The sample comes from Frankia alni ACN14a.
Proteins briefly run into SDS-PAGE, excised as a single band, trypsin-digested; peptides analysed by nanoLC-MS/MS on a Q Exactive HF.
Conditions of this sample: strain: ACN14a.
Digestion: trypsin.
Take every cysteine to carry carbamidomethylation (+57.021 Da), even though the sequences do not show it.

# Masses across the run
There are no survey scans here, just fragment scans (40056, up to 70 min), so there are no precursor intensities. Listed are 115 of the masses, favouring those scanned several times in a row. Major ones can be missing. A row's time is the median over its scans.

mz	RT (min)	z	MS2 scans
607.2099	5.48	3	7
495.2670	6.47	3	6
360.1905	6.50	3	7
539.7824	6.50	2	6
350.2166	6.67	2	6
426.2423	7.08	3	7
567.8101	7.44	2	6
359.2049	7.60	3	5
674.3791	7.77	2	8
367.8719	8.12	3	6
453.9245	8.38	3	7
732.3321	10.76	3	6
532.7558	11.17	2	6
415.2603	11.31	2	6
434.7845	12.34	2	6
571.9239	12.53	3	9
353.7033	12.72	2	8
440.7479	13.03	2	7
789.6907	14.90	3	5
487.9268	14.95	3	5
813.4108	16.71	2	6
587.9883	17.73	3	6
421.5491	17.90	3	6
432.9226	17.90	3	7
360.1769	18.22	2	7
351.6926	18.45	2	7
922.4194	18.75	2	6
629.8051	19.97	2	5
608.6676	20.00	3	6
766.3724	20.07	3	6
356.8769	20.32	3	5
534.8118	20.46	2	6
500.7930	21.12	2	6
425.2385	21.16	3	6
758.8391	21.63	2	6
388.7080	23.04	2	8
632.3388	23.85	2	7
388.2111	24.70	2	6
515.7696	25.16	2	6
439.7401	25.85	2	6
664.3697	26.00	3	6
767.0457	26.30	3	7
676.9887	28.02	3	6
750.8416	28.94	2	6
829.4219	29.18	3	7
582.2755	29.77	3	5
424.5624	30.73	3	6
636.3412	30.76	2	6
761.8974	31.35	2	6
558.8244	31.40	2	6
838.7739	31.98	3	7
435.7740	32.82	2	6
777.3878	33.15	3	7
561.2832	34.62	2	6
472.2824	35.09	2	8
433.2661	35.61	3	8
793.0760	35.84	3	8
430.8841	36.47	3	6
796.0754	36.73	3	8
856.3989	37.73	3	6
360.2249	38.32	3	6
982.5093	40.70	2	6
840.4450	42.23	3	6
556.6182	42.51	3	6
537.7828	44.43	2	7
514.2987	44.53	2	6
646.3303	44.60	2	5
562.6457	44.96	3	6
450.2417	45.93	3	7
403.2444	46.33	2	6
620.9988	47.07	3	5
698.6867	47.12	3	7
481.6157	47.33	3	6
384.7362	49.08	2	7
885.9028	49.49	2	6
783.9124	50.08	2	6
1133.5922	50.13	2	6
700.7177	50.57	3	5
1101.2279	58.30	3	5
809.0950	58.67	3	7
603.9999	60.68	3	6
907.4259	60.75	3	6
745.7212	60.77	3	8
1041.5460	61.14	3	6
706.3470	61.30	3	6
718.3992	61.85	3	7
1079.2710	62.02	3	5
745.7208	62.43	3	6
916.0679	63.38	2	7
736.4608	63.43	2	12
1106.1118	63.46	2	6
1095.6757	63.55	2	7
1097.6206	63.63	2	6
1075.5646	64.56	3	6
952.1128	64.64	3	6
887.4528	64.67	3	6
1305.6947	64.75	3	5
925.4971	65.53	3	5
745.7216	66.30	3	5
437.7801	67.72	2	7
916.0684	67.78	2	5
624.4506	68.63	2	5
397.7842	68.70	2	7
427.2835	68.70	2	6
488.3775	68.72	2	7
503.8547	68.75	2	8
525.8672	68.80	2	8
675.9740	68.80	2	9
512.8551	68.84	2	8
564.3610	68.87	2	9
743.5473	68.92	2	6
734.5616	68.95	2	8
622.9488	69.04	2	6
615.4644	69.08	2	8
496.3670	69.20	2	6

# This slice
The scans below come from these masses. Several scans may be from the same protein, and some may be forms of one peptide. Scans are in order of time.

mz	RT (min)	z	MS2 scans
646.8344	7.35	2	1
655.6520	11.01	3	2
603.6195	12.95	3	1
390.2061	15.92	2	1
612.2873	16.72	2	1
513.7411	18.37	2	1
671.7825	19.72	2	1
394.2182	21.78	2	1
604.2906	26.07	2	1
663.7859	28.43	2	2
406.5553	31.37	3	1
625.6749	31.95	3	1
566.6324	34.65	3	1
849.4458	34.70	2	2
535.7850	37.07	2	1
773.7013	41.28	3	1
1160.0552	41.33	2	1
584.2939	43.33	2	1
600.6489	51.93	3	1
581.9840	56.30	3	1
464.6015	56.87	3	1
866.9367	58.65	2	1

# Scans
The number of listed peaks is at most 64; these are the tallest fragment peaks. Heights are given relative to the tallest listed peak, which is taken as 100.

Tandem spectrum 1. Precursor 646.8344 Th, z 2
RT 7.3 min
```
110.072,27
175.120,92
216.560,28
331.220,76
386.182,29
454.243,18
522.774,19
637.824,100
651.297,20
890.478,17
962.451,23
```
Peptide matches:
1. FTHHGAPVDRR (90%)
Protein: Leucine--tRNA ligase (leuS, Q0RCJ1)
Ions assigned: 110.072 -> immonium H; 175.120 -> y1+; 331.220 -> y2+; 386.182 -> b3+; 454.243 -> y8++; 522.774 -> y9++; 637.824 -> prec-H2O++; 651.297 -> b6+; 962.451 -> b9+

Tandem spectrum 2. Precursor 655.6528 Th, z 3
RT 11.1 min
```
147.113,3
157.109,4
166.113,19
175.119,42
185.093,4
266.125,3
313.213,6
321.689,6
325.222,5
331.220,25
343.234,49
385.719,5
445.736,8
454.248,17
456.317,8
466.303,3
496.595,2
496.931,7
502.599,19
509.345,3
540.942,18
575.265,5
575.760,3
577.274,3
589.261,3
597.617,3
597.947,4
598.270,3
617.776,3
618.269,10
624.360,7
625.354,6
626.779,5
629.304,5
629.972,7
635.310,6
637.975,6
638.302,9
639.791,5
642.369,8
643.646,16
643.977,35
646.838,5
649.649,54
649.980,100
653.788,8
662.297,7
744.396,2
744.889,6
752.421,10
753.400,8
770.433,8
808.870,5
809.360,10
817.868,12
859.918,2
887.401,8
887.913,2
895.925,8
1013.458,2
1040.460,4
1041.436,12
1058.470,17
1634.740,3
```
Relative to scan 1, this peptide measures about 672.28 Da heavier. Shared peaks include that scan's y1+, y2+ and y8++. Shifted by that mass: scan 1's b3+ to 1058.470 (b9+ here), b9+ to 1634.740 (b15+ here).
Peptide matches:
1. QTDDGRFTHHGAPVDRR (99%)
Protein: Leucine--tRNA ligase (leuS, Q0RCJ1)
Ions assigned: 157.109 -> y1-H2O+; 166.113 -> y2++; 175.119 -> y1+; 266.125 -> internal HGA; 313.213 -> y2-H2O+; 321.689 -> y5++; 331.220 -> y2+; 385.719 -> y7++; 445.736 -> y8-NH3++; 454.248 -> y8++; 540.942 -> y14+++; 589.261 -> b10-H2O++; 598.270 -> b10++; 617.776 -> b11-H2O++; 618.269 -> b11-NH3++; 624.360 -> y5-H2O+; 625.354 -> y5-NH3+; 626.779 -> b11++; 642.369 -> y5+; 646.838 -> y11++; 649.649 -> prec-H2O+++; 649.980 -> prec-NH3+++; 653.788 -> b12-NH3++; 662.297 -> b12++; 744.396 -> y13-H2O++; 744.889 -> y13-NH3++; 752.421 -> y7-H2O+; 753.400 -> y13++; 770.433 -> y7+; 808.870 -> b15-H2O++; 809.360 -> b15-NH3++; 817.868 -> b15++; 859.918 -> y15-NH3++; 887.401 -> b16-NH3++; 895.925 -> b16++; 1040.460 -> b9-H2O+; 1041.436 -> b9-NH3+; 1058.470 -> b9+; 1634.740 -> b15+

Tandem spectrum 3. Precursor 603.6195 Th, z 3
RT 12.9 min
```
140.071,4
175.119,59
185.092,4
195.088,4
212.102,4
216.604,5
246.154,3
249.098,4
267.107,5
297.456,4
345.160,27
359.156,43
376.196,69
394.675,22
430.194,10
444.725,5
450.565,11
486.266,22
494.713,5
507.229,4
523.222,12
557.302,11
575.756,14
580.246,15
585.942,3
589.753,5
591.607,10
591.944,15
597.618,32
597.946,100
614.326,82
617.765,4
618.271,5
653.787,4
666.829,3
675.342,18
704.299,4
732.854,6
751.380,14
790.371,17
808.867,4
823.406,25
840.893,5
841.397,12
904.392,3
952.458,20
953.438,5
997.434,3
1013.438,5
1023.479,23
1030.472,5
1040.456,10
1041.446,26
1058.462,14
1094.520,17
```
Against scan 2, the neutral mass is about 156.10 Da lighter. Shared peaks include that scan's b9+ and y1+. Shifted by that mass, divided by the ion's charge: scan 2's y5+ to 486.266 (y4+ here), y7+ to 614.326 (y6+ here), y8++ to 376.196 (y7++ here), y13++ to 675.342 (y12++ here).
Peptide matches:
1. QTDDGRFTHHGAPVDR (99%)
Protein: Leucine--tRNA ligase (leuS, Q0RCJ1)
Ions assigned: 175.119 -> y1+; 195.088 -> internal HG; 212.102 -> b2-H2O+; 376.196 -> y7++; 444.725 -> y8++; 486.266 -> y4+; 557.302 -> y5+; 589.753 -> b10-NH3++; 597.618 -> prec-H2O+++; 597.946 -> prec-NH3+++; 614.326 -> y6+; 617.765 -> b11-H2O++; 618.271 -> b11-H2O++ 13C; 666.829 -> y12-NH3++; 675.342 -> y12++; 732.854 -> y13++; 751.380 -> y7+; 790.371 -> y14++; 808.867 -> b15-H2O++; 840.893 -> y15++; 1030.472 -> a9+; 1040.456 -> b9-H2O+; 1041.446 -> b9-NH3+; 1058.462 -> b9+
Likely also present: HEQGAGHAAEGYAQATGR (3+), giving 267.107 -> b2+; 523.222 -> b5+; 580.246 -> b6+; 823.406 -> y8+; 1023.479 -> y10+; 1094.520 -> y11+

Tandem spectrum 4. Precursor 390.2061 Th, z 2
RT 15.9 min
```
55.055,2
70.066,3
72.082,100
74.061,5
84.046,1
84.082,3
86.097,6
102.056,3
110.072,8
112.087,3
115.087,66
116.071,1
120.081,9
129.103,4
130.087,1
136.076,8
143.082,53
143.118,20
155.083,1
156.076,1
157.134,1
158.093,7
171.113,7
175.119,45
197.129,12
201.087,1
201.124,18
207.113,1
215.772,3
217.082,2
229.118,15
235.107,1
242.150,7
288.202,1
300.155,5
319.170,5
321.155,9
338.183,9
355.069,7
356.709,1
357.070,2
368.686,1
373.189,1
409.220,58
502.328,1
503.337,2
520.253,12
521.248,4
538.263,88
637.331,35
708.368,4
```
Peptide matches:
1. AAVEAYR (99%)
Protein: Leucine--tRNA ligase (leuS, Q0RCJ1)
Ions assigned: 72.082 -> immonium V; 84.046 -> immonium E-H2O; 102.056 -> immonium E; 112.087 -> immonium R-NH3; 115.087 -> a2+; 136.076 -> immonium Y; 143.082 -> b2+; 143.118 -> internal AV-CO; 158.093 -> y1-NH3+; 171.113 -> internal AV; 175.119 -> y1+; 201.087 -> internal EA; 201.124 -> internal VE-CO; 207.113 -> internal AY-CO; 229.118 -> internal VE; 235.107 -> internal AY; 242.150 -> b3+; 300.155 -> internal AVE; 319.170 -> y5++; 321.155 -> y2-NH3+; 338.183 -> y2+; 409.220 -> y3+; 520.253 -> y4-H2O+; 538.263 -> y4+; 637.331 -> y5+; 708.368 -> y6+

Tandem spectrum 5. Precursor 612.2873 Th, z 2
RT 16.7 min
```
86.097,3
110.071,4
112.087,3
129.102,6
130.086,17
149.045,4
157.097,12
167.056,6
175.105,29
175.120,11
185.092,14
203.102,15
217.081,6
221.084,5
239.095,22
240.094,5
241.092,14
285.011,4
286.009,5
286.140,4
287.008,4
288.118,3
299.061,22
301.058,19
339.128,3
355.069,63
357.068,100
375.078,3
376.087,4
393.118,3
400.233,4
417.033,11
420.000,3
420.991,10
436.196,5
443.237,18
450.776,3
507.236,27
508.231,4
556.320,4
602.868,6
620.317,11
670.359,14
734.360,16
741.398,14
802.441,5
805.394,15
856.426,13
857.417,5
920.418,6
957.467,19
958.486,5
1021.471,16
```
Peptide matches:
1. TTTDANIANM[Oxidation]R (99%)
Protein: Leucine--tRNA ligase (leuS, Q0RCJ1)
Ions assigned: 86.097 -> immonium L/I; 112.087 -> immonium R-NH3; 175.105 -> a2+; 175.120 -> y1+; 185.092 -> b2-H2O+; 203.102 -> b2+; 286.140 -> b3-H2O+; 288.118 -> internal TDA; 436.196 -> y3+; 443.237 -> y4-CH4SO+; 507.236 -> y4+; 556.320 -> y5-CH4SO+; 620.317 -> y5+; 670.359 -> y6-CH4SO+; 734.360 -> y6+; 741.398 -> y7-CH4SO+; 805.394 -> y7+; 856.426 -> y8-CH4SO+; 920.418 -> y8+; 957.467 -> y9-CH4SO+; 1021.471 -> y9+

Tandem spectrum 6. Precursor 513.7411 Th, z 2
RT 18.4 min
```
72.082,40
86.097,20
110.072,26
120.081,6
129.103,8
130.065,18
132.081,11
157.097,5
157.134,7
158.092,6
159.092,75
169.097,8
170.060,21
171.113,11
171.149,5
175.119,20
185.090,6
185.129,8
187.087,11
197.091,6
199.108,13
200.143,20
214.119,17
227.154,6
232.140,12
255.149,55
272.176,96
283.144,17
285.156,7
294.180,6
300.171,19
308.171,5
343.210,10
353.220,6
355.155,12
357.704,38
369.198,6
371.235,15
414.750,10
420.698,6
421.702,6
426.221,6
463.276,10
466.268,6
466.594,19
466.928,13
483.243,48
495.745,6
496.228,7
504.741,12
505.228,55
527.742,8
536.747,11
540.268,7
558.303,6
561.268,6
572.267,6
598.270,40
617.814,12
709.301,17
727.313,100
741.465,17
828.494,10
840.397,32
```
Peptide matches:
1. WLEDGGHGR (99%)
Protein: Leucine--tRNA ligase (leuS, Q0RCJ1)
Ions assigned: 86.097 -> immonium L/I; 110.072 -> immonium H; 158.092 -> y1-NH3+; 159.092 -> immonium W; 175.119 -> y1+; 232.140 -> y2+; 272.176 -> a2+; 300.171 -> b2+; 355.155 -> y7-H2O++; 369.198 -> y3+; 420.698 -> y8++; 426.221 -> y4+; 483.243 -> y5+; 504.741 -> prec-H2O++; 505.228 -> prec-NH3++; 598.270 -> y6+; 709.301 -> y7-H2O+; 727.313 -> y7+; 840.397 -> y8+

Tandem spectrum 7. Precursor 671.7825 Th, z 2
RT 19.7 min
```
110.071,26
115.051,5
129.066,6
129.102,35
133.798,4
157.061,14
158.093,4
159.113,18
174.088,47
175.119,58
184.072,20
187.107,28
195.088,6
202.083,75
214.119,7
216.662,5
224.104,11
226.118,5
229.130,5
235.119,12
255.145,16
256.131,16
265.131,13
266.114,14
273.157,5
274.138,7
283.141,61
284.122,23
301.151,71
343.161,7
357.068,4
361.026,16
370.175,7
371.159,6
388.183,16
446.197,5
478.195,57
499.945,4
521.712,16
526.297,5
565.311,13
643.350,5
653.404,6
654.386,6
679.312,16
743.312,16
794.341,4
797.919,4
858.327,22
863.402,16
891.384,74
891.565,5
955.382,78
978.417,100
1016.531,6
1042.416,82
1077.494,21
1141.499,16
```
Peptide matches:
1. NSVSPDEM[Oxidation]YER (99%)
Protein: Leucine--tRNA ligase (leuS, Q0RCJ1)
Ions assigned: 158.093 -> y1-NH3+; 159.113 -> internal SV-CO; 174.088 -> a2+; 175.119 -> y1+; 184.072 -> b2-H2O+; 187.107 -> internal SV; 202.083 -> b2+; 256.131 -> internal SVS-H2O; 273.157 -> a3+; 274.138 -> internal SVS; 283.141 -> b3-H2O+; 284.122 -> b3-NH3+; 301.151 -> b3+; 370.175 -> b4-H2O+; 371.159 -> b4-NH3+; 388.183 -> b4+; 446.197 -> y7-CH4SO++; 478.195 -> y7++; 521.712 -> y8++; 858.327 -> y6+; 891.384 -> y7-CH4SO+; 955.382 -> y7+; 978.417 -> y8-CH4SO+; 1042.416 -> y8+

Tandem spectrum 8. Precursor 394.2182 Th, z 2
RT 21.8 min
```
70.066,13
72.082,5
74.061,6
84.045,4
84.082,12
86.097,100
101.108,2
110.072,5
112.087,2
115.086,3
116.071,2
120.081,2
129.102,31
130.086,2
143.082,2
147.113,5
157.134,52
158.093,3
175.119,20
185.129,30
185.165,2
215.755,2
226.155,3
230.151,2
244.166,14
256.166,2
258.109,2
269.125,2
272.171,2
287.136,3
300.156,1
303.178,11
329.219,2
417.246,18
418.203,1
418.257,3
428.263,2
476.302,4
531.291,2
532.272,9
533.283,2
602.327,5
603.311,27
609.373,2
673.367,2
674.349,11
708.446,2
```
Peptide matches:
1. LAADIER (99%)
Protein: Leucine--tRNA ligase (leuS, Q0RCJ1)
Ions assigned: 84.045 -> immonium E-H2O; 86.097 -> immonium L/I; 112.087 -> immonium R-NH3; 115.086 -> internal AA-CO; 143.082 -> internal AA; 157.134 -> a2+; 158.093 -> y1-NH3+; 175.119 -> y1+; 185.129 -> b2+; 256.166 -> b3+; 258.109 -> internal AAD; 287.136 -> y2-NH3+; 300.156 -> internal ADI; 417.246 -> y3+; 532.272 -> y4+; 603.311 -> y5+; 674.349 -> y6+

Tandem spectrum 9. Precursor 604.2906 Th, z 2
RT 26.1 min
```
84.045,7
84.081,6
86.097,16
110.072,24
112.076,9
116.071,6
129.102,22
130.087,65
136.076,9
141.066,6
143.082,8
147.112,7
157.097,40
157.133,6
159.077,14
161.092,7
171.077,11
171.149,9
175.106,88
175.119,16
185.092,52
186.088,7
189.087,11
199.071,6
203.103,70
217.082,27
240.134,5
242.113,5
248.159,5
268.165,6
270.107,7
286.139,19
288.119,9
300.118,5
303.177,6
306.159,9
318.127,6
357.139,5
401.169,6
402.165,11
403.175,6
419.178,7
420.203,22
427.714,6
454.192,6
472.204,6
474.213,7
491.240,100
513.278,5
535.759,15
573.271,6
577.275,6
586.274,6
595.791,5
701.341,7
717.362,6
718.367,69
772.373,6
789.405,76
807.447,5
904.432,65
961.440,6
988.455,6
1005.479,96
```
Compared with scan 5, this peptide measures about 15.99 Da lighter. The peaks in common include scan 5's b2+ and y1+. Moved by the same mass: scan 5's y3+ to 420.203, y4+ to 491.240, y6+ to 718.367, y7+ to 789.405, y8+ to 904.432.
Peptide matches:
1. TTTDANIANMR (99%)
Protein: Leucine--tRNA ligase (leuS, Q0RCJ1)
Ions assigned: 86.097 -> immonium L/I; 175.106 -> a2+; 175.119 -> y1+; 185.092 -> b2-H2O+; 186.088 -> internal AN; 189.087 -> internal TD-CO; 199.071 -> internal TD-H2O; 203.103 -> b2+; 217.082 -> internal TD; 270.107 -> internal TDA-H2O; 286.139 -> b3-H2O+; 288.119 -> internal TDA; 300.118 -> internal TTD-H2O; 306.159 -> y2+; 318.127 -> internal TTD; 401.169 -> b4-H2O+; 402.165 -> internal TDAN; 403.175 -> y3-NH3+; 419.178 -> b4+; 420.203 -> y3+; 472.204 -> b5-H2O+; 474.213 -> y4-NH3+; 491.240 -> y4+; 701.341 -> y6-NH3+; 718.367 -> y6+; 772.373 -> y7-NH3+; 789.405 -> y7+; 904.432 -> y8+; 988.455 -> y9-NH3+; 1005.479 -> y9+

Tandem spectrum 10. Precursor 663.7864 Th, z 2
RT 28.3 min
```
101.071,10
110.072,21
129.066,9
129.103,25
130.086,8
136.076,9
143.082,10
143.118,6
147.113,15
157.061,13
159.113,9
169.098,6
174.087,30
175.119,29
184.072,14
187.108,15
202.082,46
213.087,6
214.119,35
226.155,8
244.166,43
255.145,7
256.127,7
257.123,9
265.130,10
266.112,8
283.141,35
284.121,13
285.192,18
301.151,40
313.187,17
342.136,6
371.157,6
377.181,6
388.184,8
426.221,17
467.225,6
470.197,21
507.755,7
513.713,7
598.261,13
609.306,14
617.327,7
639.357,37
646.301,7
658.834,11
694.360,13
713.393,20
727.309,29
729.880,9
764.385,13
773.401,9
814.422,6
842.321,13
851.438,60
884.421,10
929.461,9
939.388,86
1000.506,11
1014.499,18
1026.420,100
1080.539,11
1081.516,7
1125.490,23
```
Relative to scan 7, this peptide measures about 15.99 Da lighter. Recurring here: that scan's b2+, b3+, b4+ and y1+. Moved by the same mass, divided by the ion's charge: that scan's y7+ to 939.388, y7++ to 470.197, y8+ to 1026.420, y8++ to 513.713.
Peptide matches:
1. NSVSPDEMYER (99%)
Protein: Leucine--tRNA ligase (leuS, Q0RCJ1)
Ions assigned: 136.076 -> immonium Y; 159.113 -> internal SV-CO; 169.098 -> internal SV-H2O; 174.087 -> a2+; 175.119 -> y1+; 184.072 -> b2-H2O+; 187.108 -> internal SV; 202.082 -> b2+; 213.087 -> internal PD; 283.141 -> b3-H2O+; 284.121 -> b3-NH3+; 301.151 -> b3+; 371.157 -> b4-NH3+; 388.184 -> b4+; 467.225 -> y3+; 470.197 -> y7++; 513.713 -> y8++; 598.261 -> y4+; 727.309 -> y5+; 939.388 -> y7+; 1026.420 -> y8+; 1125.490 -> y9+

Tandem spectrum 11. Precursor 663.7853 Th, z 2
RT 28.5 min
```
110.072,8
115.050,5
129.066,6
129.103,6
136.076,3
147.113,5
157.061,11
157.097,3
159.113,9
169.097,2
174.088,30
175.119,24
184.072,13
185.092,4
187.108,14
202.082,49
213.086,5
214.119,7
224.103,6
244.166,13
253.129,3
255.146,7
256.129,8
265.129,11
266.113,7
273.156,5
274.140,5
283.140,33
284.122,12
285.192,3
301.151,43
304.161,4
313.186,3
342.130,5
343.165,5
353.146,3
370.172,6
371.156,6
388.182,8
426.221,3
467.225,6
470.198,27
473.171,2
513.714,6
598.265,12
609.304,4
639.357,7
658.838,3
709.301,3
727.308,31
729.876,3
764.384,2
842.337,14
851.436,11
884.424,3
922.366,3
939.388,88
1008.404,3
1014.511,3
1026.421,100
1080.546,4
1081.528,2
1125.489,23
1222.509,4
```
The same precursor as scan 10 and at about the same time. Shared peaks include that scan's y3+, y4+, y5+, y7+, y7++, y8+, y8++ and y9+.
Peptide matches:
1. NSVSPDEMYER (99%)
Protein: Leucine--tRNA ligase (leuS, Q0RCJ1)
Ions assigned: 136.076 -> immonium Y; 157.097 -> internal SP-CO; 159.113 -> internal SV-CO; 169.097 -> internal SV-H2O; 174.088 -> a2+; 175.119 -> y1+; 184.072 -> b2-H2O+; 185.092 -> internal SP; 187.108 -> internal SV; 202.082 -> b2+; 213.086 -> internal PD; 256.129 -> internal SVS-H2O; 273.156 -> a3+; 274.140 -> internal SVS; 283.140 -> b3-H2O+; 284.122 -> b3-NH3+; 301.151 -> b3+; 304.161 -> y2+; 342.130 -> internal PDE; 370.172 -> b4-H2O+; 371.156 -> b4-NH3+; 388.182 -> b4+; 467.225 -> y3+; 470.198 -> y7++; 473.171 -> internal PDEM; 513.714 -> y8++; 598.265 -> y4+; 709.301 -> y5-H2O+; 727.308 -> y5+; 842.337 -> y6+; 922.366 -> y7-NH3+; 939.388 -> y7+; 1008.404 -> y8-H2O+; 1026.421 -> y8+; 1125.489 -> y9+

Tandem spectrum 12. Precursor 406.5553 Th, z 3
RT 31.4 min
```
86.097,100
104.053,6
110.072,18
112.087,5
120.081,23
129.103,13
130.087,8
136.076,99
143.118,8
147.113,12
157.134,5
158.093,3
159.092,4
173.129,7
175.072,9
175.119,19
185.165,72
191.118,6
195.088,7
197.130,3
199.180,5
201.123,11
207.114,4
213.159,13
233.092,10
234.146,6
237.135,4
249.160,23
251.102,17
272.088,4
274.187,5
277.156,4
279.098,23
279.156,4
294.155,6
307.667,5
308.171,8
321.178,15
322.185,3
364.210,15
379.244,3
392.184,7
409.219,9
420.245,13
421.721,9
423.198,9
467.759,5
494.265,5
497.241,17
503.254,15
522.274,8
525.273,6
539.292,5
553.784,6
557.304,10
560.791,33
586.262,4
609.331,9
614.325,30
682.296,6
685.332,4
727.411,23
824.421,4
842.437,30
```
Peptide matches:
1. VLYDLGHVSSK (99%)
Protein: Leucine--tRNA ligase (leuS, Q0RCJ1)
Ions assigned: 86.097 -> immonium L/I; 110.072 -> immonium H; 129.103 -> y1-H2O+; 130.087 -> y1-NH3+; 136.076 -> immonium Y; 147.113 -> y1+; 175.072 -> internal SS; 185.165 -> a2+; 195.088 -> internal GH; 213.159 -> b2+; 234.146 -> y2+; 237.135 -> internal HV; 249.160 -> internal LY-CO; 251.102 -> internal YD-CO; 277.156 -> internal LY; 279.098 -> internal YD; 279.156 -> y5++; 294.155 -> internal GHV; 307.667 -> y6++; 308.171 -> internal LGH; 321.178 -> y3+; 364.210 -> y7++; 392.184 -> internal LYD; 420.245 -> y4+; 421.721 -> y8++; 423.198 -> internal DLGH; 503.254 -> y9++; 539.292 -> y5-H2O+; 557.304 -> y5+; 609.331 -> prec++; 614.325 -> y6+; 727.411 -> y7+; 824.421 -> y8-H2O+; 842.437 -> y8+

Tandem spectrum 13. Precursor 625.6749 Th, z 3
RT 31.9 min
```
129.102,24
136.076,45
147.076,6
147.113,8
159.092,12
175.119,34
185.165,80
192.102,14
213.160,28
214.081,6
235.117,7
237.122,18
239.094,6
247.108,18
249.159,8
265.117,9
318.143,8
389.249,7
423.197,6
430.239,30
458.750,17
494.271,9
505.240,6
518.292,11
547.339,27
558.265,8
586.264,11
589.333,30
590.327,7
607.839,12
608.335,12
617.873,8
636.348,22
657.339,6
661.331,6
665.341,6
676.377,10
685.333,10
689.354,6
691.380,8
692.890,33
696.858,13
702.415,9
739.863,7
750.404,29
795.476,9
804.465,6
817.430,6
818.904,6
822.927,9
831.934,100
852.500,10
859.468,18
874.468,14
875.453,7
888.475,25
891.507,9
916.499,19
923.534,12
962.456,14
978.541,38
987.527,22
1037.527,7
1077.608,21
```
Relative to scan 12, the neutral mass is about 657.36 Da heavier. Shared peaks include scan 12's b2+. Moved by the same mass, divided by the ion's charge: that scan's y1+ to 804.465 (y6+ here), y2+ to 891.507 (y7+ here), y3+ to 978.541 (y8+ here), y4+ to 1077.608 (y9+ here), y5++ to 607.839 (y10++ here).
Peptide matches:
1. VLYDLGHVSSKEPFKR (99%)
Protein: Leucine--tRNA ligase (leuS, Q0RCJ1)
Ions assigned: 136.076 -> immonium Y; 175.119 -> y1+; 185.165 -> a2+; 213.160 -> b2+; 423.197 -> internal DLGH; 547.339 -> y4+; 607.839 -> y10++; 608.335 -> y10++ 13C; 636.348 -> y11++; 676.377 -> y5+; 692.890 -> y12++; 750.404 -> y13++; 804.465 -> y6+; 822.927 -> y14-H2O++; 831.934 -> y14++; 888.475 -> y15++; 891.507 -> y7+; 978.541 -> y8+; 1077.608 -> y9+
Likely also present: SSGM[Oxidation]QSDKYGDIAEITR (3+), giving 389.249 -> y3+; 518.292 -> y4+; 589.333 -> y5+; 702.415 -> y6+; 874.468 -> y8+; 1037.527 -> y9+

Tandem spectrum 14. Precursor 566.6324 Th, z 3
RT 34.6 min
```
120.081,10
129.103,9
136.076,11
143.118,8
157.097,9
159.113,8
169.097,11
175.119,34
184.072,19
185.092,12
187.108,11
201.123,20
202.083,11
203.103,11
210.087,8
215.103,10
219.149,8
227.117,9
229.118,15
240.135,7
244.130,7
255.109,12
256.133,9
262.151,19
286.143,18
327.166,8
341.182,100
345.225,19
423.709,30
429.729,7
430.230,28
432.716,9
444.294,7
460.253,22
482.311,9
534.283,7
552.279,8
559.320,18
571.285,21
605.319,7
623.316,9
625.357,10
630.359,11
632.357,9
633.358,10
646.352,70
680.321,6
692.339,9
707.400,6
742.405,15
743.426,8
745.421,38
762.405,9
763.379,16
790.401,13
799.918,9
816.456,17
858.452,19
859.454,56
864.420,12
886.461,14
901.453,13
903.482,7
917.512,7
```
Peptide matches:
1. SPAAGPAAGTTAVSVDAVR (99%)
Protein: Leucine--tRNA ligase (leuS, Q0RCJ1)
Ions assigned: 157.097 -> a2+; 175.119 -> y1+; 185.092 -> b2+; 240.135 -> internal PAA; 327.166 -> b4+; 345.225 -> y3+; 460.253 -> y4+; 552.279 -> b7+; 559.320 -> y5+; 623.316 -> b8+; 646.352 -> y6+; 745.421 -> y7+; 763.379 -> b10-H2O+; 816.456 -> y8+; 864.420 -> b11-H2O+; 917.512 -> y9+
Likely also present: GGSAPEGMLGVR (2+), giving 202.083 -> b3+; 444.294 -> y4+; 632.357 -> y6+; 858.452 -> y8+

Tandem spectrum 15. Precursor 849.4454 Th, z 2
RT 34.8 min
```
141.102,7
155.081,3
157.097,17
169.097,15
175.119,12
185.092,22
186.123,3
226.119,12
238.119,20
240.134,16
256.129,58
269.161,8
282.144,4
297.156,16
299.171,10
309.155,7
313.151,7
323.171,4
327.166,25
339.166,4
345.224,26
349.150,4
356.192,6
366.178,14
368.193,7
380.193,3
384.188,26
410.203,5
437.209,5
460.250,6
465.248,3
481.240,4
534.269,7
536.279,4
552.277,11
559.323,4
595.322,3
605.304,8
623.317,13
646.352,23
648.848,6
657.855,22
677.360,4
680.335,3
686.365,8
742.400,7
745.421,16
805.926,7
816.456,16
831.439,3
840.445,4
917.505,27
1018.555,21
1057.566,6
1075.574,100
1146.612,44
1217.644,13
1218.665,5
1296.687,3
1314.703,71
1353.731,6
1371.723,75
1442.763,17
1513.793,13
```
The same neutral mass as scan 14, in a different charge state and at about the same time. Recurring here: that scan's y1+, y3+, y4+, y5+, y6+, y7+, y8+ and y9+.
Peptide matches:
1. SPAAGPAAGTTAVSVDAVR (99%)
Protein: Leucine--tRNA ligase (leuS, Q0RCJ1)
Ions assigned: 141.102 -> internal PA-CO; 155.081 -> internal GP; 157.097 -> a2+; 169.097 -> internal PA; 175.119 -> y1+; 185.092 -> b2+; 226.119 -> internal AGP; 238.119 -> b3-H2O+; 240.134 -> internal PAA; 256.129 -> b3+; 297.156 -> internal PAAG; 299.171 -> a4+; 309.155 -> b4-H2O+; 327.166 -> b4+; 345.224 -> y3+; 356.192 -> a5+; 366.178 -> b5-H2O+; 384.188 -> b5+; 460.250 -> y4+; 465.248 -> internal PAAGPA; 481.240 -> b6+; 534.269 -> b7-H2O+; 552.277 -> b7+; 559.323 -> y5+; 595.322 -> a8+; 605.304 -> b8-H2O+; 623.317 -> b8+; 646.352 -> y6+; 648.848 -> y14-H2O++; 657.855 -> y14++; 677.360 -> y15-H2O++; 680.335 -> b9+; 686.365 -> y15++; 745.421 -> y7+; 805.926 -> y18++; 816.456 -> y8+; 840.445 -> prec-H2O++; 917.505 -> y9+; 1018.555 -> y10+; 1057.566 -> y11-H2O+; 1075.574 -> y11+; 1146.612 -> y12+; 1217.644 -> y13+; 1296.687 -> y14-H2O+; 1314.703 -> y14+; 1371.723 -> y15+; 1442.763 -> y16+; 1513.793 -> y17+

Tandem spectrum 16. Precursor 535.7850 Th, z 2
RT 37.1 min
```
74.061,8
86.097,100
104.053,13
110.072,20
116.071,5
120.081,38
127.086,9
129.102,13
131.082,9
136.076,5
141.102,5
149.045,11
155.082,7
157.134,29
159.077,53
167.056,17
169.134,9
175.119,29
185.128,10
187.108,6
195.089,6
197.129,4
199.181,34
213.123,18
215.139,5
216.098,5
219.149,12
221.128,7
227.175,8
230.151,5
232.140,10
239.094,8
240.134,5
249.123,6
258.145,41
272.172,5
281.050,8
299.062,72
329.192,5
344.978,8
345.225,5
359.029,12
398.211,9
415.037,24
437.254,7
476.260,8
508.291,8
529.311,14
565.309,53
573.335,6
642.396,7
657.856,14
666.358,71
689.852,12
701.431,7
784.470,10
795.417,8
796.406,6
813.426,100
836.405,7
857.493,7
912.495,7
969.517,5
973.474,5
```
Peptide matches:
1. TGVFTGAYVR (99%)
Protein: Leucine--tRNA ligase (leuS, Q0RCJ1)
Ions assigned: 74.061 -> a1+; 120.081 -> immonium F; 131.082 -> a2+; 136.076 -> immonium Y; 159.077 -> b2+; 175.119 -> y1+; 221.128 -> internal FT-CO; 230.151 -> a3+; 240.134 -> b3-H2O+; 249.123 -> internal FT; 258.145 -> b3+; 398.211 -> y7-H2O++; 437.254 -> y3+; 476.260 -> y9-H2O++; 508.291 -> y4+; 565.309 -> y5+; 666.358 -> y6+; 795.417 -> y7-H2O+; 796.406 -> y7-NH3+; 813.426 -> y7+; 912.495 -> y8+; 969.517 -> y9+

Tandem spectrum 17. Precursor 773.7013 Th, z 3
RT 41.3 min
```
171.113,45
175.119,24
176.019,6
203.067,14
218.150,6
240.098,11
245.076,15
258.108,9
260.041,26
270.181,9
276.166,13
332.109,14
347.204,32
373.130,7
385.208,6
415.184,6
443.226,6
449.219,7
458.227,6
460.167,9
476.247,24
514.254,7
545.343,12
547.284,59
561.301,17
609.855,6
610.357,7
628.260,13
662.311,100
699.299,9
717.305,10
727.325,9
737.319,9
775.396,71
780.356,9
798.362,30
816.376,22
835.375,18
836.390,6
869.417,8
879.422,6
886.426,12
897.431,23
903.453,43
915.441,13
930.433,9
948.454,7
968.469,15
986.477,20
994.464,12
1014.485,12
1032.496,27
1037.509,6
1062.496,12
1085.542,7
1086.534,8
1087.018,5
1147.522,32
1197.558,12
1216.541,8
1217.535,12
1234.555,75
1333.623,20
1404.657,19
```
Peptide matches:
1. AVVDEGSGTVAVSDEQLDAEATR (99%)
Protein: Leucine--tRNA ligase (leuS, Q0RCJ1)
Ions assigned: 171.113 -> b2+; 175.119 -> y1+; 203.067 -> internal SD; 240.098 -> internal EQ-H2O; 245.076 -> internal DE; 258.108 -> internal EQ; 270.181 -> b3+; 276.166 -> y2+; 332.109 -> internal SDE; 347.204 -> y3+; 385.208 -> b4+; 443.226 -> y8-H2O++; 460.167 -> internal SDEQ; 476.247 -> y4+; 514.254 -> b5+; 547.284 -> y5+; 662.311 -> y6+; 775.396 -> y7+; 798.362 -> b9-H2O+; 816.376 -> b9+; 886.426 -> y8-NH3+; 897.431 -> b10-H2O+; 903.453 -> y8+; 915.441 -> b10+; 968.469 -> b11-H2O+; 986.477 -> b11+; 1014.485 -> y9-H2O+; 1032.496 -> y9+; 1085.542 -> b12+; 1147.522 -> y10+; 1216.541 -> y11-H2O+; 1217.535 -> y11-NH3+; 1234.555 -> y11+; 1333.623 -> y12+; 1404.657 -> y13+

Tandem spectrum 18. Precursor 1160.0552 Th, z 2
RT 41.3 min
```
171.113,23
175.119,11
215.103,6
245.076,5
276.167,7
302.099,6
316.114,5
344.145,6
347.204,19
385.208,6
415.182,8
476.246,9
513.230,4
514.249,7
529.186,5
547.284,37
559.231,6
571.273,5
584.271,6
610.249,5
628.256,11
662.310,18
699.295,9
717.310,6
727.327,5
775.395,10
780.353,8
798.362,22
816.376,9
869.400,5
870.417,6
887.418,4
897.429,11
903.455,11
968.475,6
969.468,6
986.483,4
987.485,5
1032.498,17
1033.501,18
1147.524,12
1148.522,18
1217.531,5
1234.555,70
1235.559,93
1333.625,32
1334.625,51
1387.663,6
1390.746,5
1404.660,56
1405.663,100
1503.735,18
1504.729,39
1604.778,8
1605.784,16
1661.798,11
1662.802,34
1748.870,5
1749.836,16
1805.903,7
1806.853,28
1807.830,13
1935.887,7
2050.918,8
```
Same neutral mass as scan 17, at another charge and at about the same time. The peaks in common include scan 17's y6+, y7+, y8+, y9+, y10+, y11+, y12+ and y13+.
Peptide matches:
1. AVVDEGSGTVAVSDEQLDAEATR (99%)
Protein: Leucine--tRNA ligase (leuS, Q0RCJ1)
Ions assigned: 171.113 -> b2+; 175.119 -> y1+; 215.103 -> internal VD; 245.076 -> internal DE; 276.167 -> y2+; 302.099 -> internal DEG; 316.114 -> internal DAE; 344.145 -> internal VDE; 347.204 -> y3+; 385.208 -> b4+; 476.246 -> y4+; 514.249 -> b5+; 547.284 -> y5+; 571.273 -> b6+; 662.310 -> y6+; 775.395 -> y7+; 798.362 -> b9-H2O+; 816.376 -> b9+; 897.429 -> b10-H2O+; 903.455 -> y8+; 968.475 -> b11-H2O+; 986.483 -> b11+; 987.485 -> b11+ 13C; 1032.498 -> y9+; 1033.501 -> y9+ 13C; 1147.524 -> y10+; 1217.531 -> y11-NH3+; 1234.555 -> y11+; 1235.559 -> y11+ 13C; 1333.625 -> y12+; 1334.625 -> y12+ 13C; 1404.660 -> y13+; 1503.735 -> y14+; 1604.778 -> y15+; 1661.798 -> y16+

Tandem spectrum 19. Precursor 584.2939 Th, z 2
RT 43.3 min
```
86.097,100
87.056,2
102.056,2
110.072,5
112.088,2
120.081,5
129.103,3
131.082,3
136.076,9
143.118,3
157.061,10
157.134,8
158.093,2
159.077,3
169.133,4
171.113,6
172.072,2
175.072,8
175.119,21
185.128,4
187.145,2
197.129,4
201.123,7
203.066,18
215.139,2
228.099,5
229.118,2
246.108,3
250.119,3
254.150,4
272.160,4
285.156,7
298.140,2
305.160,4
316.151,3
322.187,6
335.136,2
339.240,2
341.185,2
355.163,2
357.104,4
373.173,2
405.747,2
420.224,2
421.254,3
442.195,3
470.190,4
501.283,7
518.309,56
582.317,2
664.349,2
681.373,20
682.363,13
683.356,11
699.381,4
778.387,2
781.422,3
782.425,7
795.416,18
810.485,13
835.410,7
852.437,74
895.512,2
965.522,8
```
Peptide matches:
1. SDIGNYPVFR (99%)
Protein: Leucine--tRNA ligase (leuS, Q0RCJ1)
Ions assigned: 86.097 -> immonium L/I; 87.056 -> immonium N; 112.088 -> immonium R-NH3; 120.081 -> immonium F; 136.076 -> immonium Y; 143.118 -> internal IG-CO; 158.093 -> y1-NH3+; 169.133 -> internal PV-CO; 171.113 -> internal IG; 172.072 -> internal GN; 175.072 -> a2+; 175.119 -> y1+; 197.129 -> internal PV; 201.123 -> internal DI-CO; 203.066 -> b2+; 229.118 -> internal DI; 285.156 -> internal IGN; 298.140 -> b3-H2O+; 305.160 -> y2-NH3+; 316.151 -> b3+; 322.187 -> y2+; 335.136 -> internal GNY; 355.163 -> b4-H2O+; 373.173 -> b4+; 421.254 -> y3+; 470.190 -> b5-NH3+; 501.283 -> y4-NH3+; 518.309 -> y4+; 664.349 -> y5-NH3+; 681.373 -> y5+; 778.387 -> y6-NH3+; 795.416 -> y6+; 835.410 -> y7-NH3+; 852.437 -> y7+; 965.522 -> y8+

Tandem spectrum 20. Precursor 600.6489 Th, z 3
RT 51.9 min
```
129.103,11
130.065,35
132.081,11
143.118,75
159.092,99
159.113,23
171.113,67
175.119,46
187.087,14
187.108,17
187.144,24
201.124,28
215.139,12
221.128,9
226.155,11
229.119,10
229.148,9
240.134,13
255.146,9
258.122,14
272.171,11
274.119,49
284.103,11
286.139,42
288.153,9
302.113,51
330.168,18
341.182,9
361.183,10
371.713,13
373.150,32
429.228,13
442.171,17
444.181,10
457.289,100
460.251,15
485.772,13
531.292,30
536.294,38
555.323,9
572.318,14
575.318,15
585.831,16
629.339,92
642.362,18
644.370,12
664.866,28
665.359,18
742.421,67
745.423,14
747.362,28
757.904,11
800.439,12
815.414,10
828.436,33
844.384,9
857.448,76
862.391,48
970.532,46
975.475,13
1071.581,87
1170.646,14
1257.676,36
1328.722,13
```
Peptide matches:
1. VADWASVTLDLGDGPKR (99%)
Protein: Leucine--tRNA ligase (leuS, Q0RCJ1)
Ions assigned: 143.118 -> a2+; 159.092 -> immonium W; 159.113 -> internal SV-CO; 171.113 -> b2+; 175.119 -> y1+; 187.108 -> internal SV; 187.144 -> internal TL-CO; 201.124 -> internal VT; 215.139 -> internal TL; 226.155 -> internal PK; 229.119 -> internal LD; 229.148 -> y4++; 258.122 -> internal WA; 274.119 -> internal DW-CO; 286.139 -> b3+; 288.153 -> internal SVT; 302.113 -> internal DW; 330.168 -> internal TLD; 371.713 -> y7++; 373.150 -> internal ADW; 429.228 -> y8++; 457.289 -> y4+; 485.772 -> y9++; 536.294 -> y10++; 572.318 -> y5+; 585.831 -> y11++; 629.339 -> y6+; 664.866 -> y13++; 742.421 -> y7+; 757.904 -> y14++; 815.414 -> y15++; 857.448 -> y8+; 970.532 -> y9+; 1071.581 -> y10+; 1170.646 -> y11+; 1257.676 -> y12+; 1328.722 -> y13+
Likely also present: GREVLSWLDGDTIGER (3+), giving 361.183 -> y3+; 555.323 -> b5+; 575.318 -> y5+; 642.362 -> b6+; 747.362 -> y7+; 828.436 -> b7+; 862.391 -> y8+; 975.475 -> y9+

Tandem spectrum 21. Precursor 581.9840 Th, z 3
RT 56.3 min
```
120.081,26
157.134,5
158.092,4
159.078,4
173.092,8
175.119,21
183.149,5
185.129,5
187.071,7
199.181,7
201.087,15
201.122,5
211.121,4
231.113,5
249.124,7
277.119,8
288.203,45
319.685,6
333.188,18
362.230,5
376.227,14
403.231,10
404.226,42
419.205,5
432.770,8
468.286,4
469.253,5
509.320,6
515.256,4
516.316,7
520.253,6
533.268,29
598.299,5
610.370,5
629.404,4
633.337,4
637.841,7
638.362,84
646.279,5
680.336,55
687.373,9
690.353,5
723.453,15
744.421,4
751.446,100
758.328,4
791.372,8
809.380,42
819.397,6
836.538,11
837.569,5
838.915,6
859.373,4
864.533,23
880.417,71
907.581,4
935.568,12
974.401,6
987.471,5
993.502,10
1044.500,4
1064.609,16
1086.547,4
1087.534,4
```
Peptide matches:
1. ARPIAELIAEFEAGTR (99%)
Protein: Leucine--tRNA ligase (leuS, Q0RCJ1)
Ions assigned: 120.081 -> immonium F; 157.134 -> internal IA-CO; 158.092 -> y1-NH3+; 159.078 -> internal GT; 173.092 -> internal AE-CO; 175.119 -> y1+; 185.129 -> internal IA; 201.087 -> internal AE; 211.121 -> b2-NH3+; 249.124 -> internal EF-CO; 277.119 -> internal EF; 319.685 -> b6++; 333.188 -> y3+; 376.227 -> b7++; 404.226 -> y4+; 432.770 -> b8++; 468.286 -> b9++; 509.320 -> b5+; 515.256 -> y5-H2O+; 533.268 -> y5+; 610.370 -> a6+; 638.362 -> b6+; 680.336 -> y6+; 723.453 -> a7+; 751.446 -> b7+; 791.372 -> y7-H2O+; 809.380 -> y7+; 836.538 -> a8+; 864.533 -> b8+; 880.417 -> y8+; 935.568 -> b9+; 993.502 -> y9+; 1064.609 -> b10+

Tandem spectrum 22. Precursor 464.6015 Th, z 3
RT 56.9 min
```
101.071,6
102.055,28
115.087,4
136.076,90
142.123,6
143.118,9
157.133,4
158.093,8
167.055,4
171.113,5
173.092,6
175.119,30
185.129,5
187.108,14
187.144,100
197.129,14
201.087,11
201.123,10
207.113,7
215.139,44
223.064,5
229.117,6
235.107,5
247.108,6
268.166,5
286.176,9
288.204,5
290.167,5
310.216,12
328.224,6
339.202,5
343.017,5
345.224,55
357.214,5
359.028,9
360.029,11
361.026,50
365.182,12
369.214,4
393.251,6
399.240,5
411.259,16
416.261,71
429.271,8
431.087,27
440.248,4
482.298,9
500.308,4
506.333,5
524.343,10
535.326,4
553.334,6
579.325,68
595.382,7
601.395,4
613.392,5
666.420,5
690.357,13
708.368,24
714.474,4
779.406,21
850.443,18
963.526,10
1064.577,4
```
Peptide matches:
1. TIITLAAEYAGLR (99%)
Protein: Leucine--tRNA ligase (leuS, Q0RCJ1)
Ions assigned: 102.055 -> immonium E; 136.076 -> immonium Y; 143.118 -> internal GL-CO; 157.133 -> internal LA-CO; 158.093 -> y1-NH3+; 171.113 -> internal GL; 173.092 -> internal AE-CO; 175.119 -> y1+; 185.129 -> internal LA; 187.144 -> a2+; 197.129 -> b2-H2O+; 201.087 -> internal AE; 207.113 -> internal YA-CO; 215.139 -> b2+; 235.107 -> internal YA; 268.166 -> internal TLA-H2O; 286.176 -> internal TLA; 288.204 -> y2+; 290.167 -> y5++; 310.216 -> b3-H2O+; 328.224 -> b3+; 345.224 -> y3+; 357.214 -> internal TLAA; 399.240 -> y4-NH3+; 411.259 -> b4-H2O+; 416.261 -> y4+; 429.271 -> b4+; 524.343 -> b5-H2O+; 579.325 -> y5+; 595.382 -> b6-H2O+; 613.392 -> b6+; 666.420 -> b7-H2O+; 690.357 -> y6-H2O+; 708.368 -> y6+; 779.406 -> y7+; 850.443 -> y8+; 963.526 -> y9+; 1064.577 -> y10+

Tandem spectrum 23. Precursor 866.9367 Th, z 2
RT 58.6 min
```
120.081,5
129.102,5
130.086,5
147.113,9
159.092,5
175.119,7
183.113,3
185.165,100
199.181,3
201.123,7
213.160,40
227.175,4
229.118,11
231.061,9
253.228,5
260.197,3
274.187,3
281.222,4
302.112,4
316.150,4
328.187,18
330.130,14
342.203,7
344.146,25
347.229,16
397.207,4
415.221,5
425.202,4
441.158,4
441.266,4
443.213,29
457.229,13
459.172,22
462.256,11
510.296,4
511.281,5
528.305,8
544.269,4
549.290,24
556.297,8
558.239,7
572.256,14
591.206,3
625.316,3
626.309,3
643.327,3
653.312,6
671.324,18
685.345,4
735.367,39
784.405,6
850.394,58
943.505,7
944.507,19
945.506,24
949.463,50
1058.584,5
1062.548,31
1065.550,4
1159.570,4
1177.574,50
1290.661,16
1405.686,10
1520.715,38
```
Peptide matches:
1. LVDDLDLVDWSDSIK (99%)
Protein: Leucine--tRNA ligase (leuS, Q0RCJ1)
Ions assigned: 129.102 -> y1-H2O+; 130.086 -> y1-NH3+; 147.113 -> y1+; 159.092 -> immonium W; 183.113 -> internal SI-H2O; 185.165 -> a2+; 201.123 -> internal SI; 213.160 -> b2+; 229.118 -> internal DL; 231.061 -> internal DD; 260.197 -> y2+; 302.112 -> internal DW; 316.150 -> internal DSI; 328.187 -> b3+; 330.130 -> internal VDD; 342.203 -> internal LDL; 344.146 -> internal DDL; 347.229 -> y3+; 415.221 -> a4+; 425.202 -> b4-H2O+; 443.213 -> b4+; 457.229 -> internal DLDL; 459.172 -> internal DDLD; 462.256 -> y4+; 528.305 -> a5+; 549.290 -> y5+; 556.297 -> b5+; 643.327 -> a6+; 653.312 -> b6-H2O+; 671.324 -> b6+; 735.367 -> y6+; 784.405 -> b7+; 850.394 -> y7+; 949.463 -> y8+; 1062.548 -> y9+; 1159.570 -> y10-H2O+; 1177.574 -> y10+; 1290.661 -> y11+; 1405.686 -> y12+; 1520.715 -> y13+

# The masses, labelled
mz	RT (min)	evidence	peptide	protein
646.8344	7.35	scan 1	FTHHGAPVDRR	leuS
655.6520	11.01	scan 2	QTDDGRFTHHGAPVDRR	leuS
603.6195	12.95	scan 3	QTDDGRFTHHGAPVDR	leuS
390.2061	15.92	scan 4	AAVEAYR	leuS
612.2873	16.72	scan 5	TTTDANIANM[Oxidation]R	leuS
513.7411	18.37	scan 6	WLEDGGHGR	leuS
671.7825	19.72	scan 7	NSVSPDEM[Oxidation]YER	leuS
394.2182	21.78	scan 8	LAADIER	leuS
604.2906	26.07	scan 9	TTTDANIANMR	leuS
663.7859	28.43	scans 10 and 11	NSVSPDEMYER	leuS
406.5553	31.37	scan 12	VLYDLGHVSSK	leuS
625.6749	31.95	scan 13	VLYDLGHVSSKEPFKR	leuS
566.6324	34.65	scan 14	SPAAGPAAGTTAVSVDAVR	leuS
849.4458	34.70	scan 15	SPAAGPAAGTTAVSVDAVR	leuS
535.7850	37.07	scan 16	TGVFTGAYVR	leuS
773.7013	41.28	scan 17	AVVDEGSGTVAVSDEQLDAEATR	leuS
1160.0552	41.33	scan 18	AVVDEGSGTVAVSDEQLDAEATR	leuS
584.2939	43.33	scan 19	SDIGNYPVFR	leuS
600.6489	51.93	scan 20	VADWASVTLDLGDGPKR	leuS
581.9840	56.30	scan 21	ARPIAELIAEFEAGTR	leuS
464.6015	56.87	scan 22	TIITLAAEYAGLR	leuS
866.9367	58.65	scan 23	LVDDLDLVDWSDSIK	leuS

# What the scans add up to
- Scans 1, 2, 3, 4, 5, 6, 7, 8, 9, 10, 11, 12, 13, 14, 15, 16, 17, 18, 19, 20, 21, 22 and 23: 18 peptides of Leucine--tRNA ligase (leuS, Q0RCJ1). These scans cover residues 60-66, 165-175, 221-255, 310-319, 336-350, 469-475, 493-502, 608-616, 686-702, 777-792, 819-835, 845-855, 895-917 and 922-934 of its 1069 residues.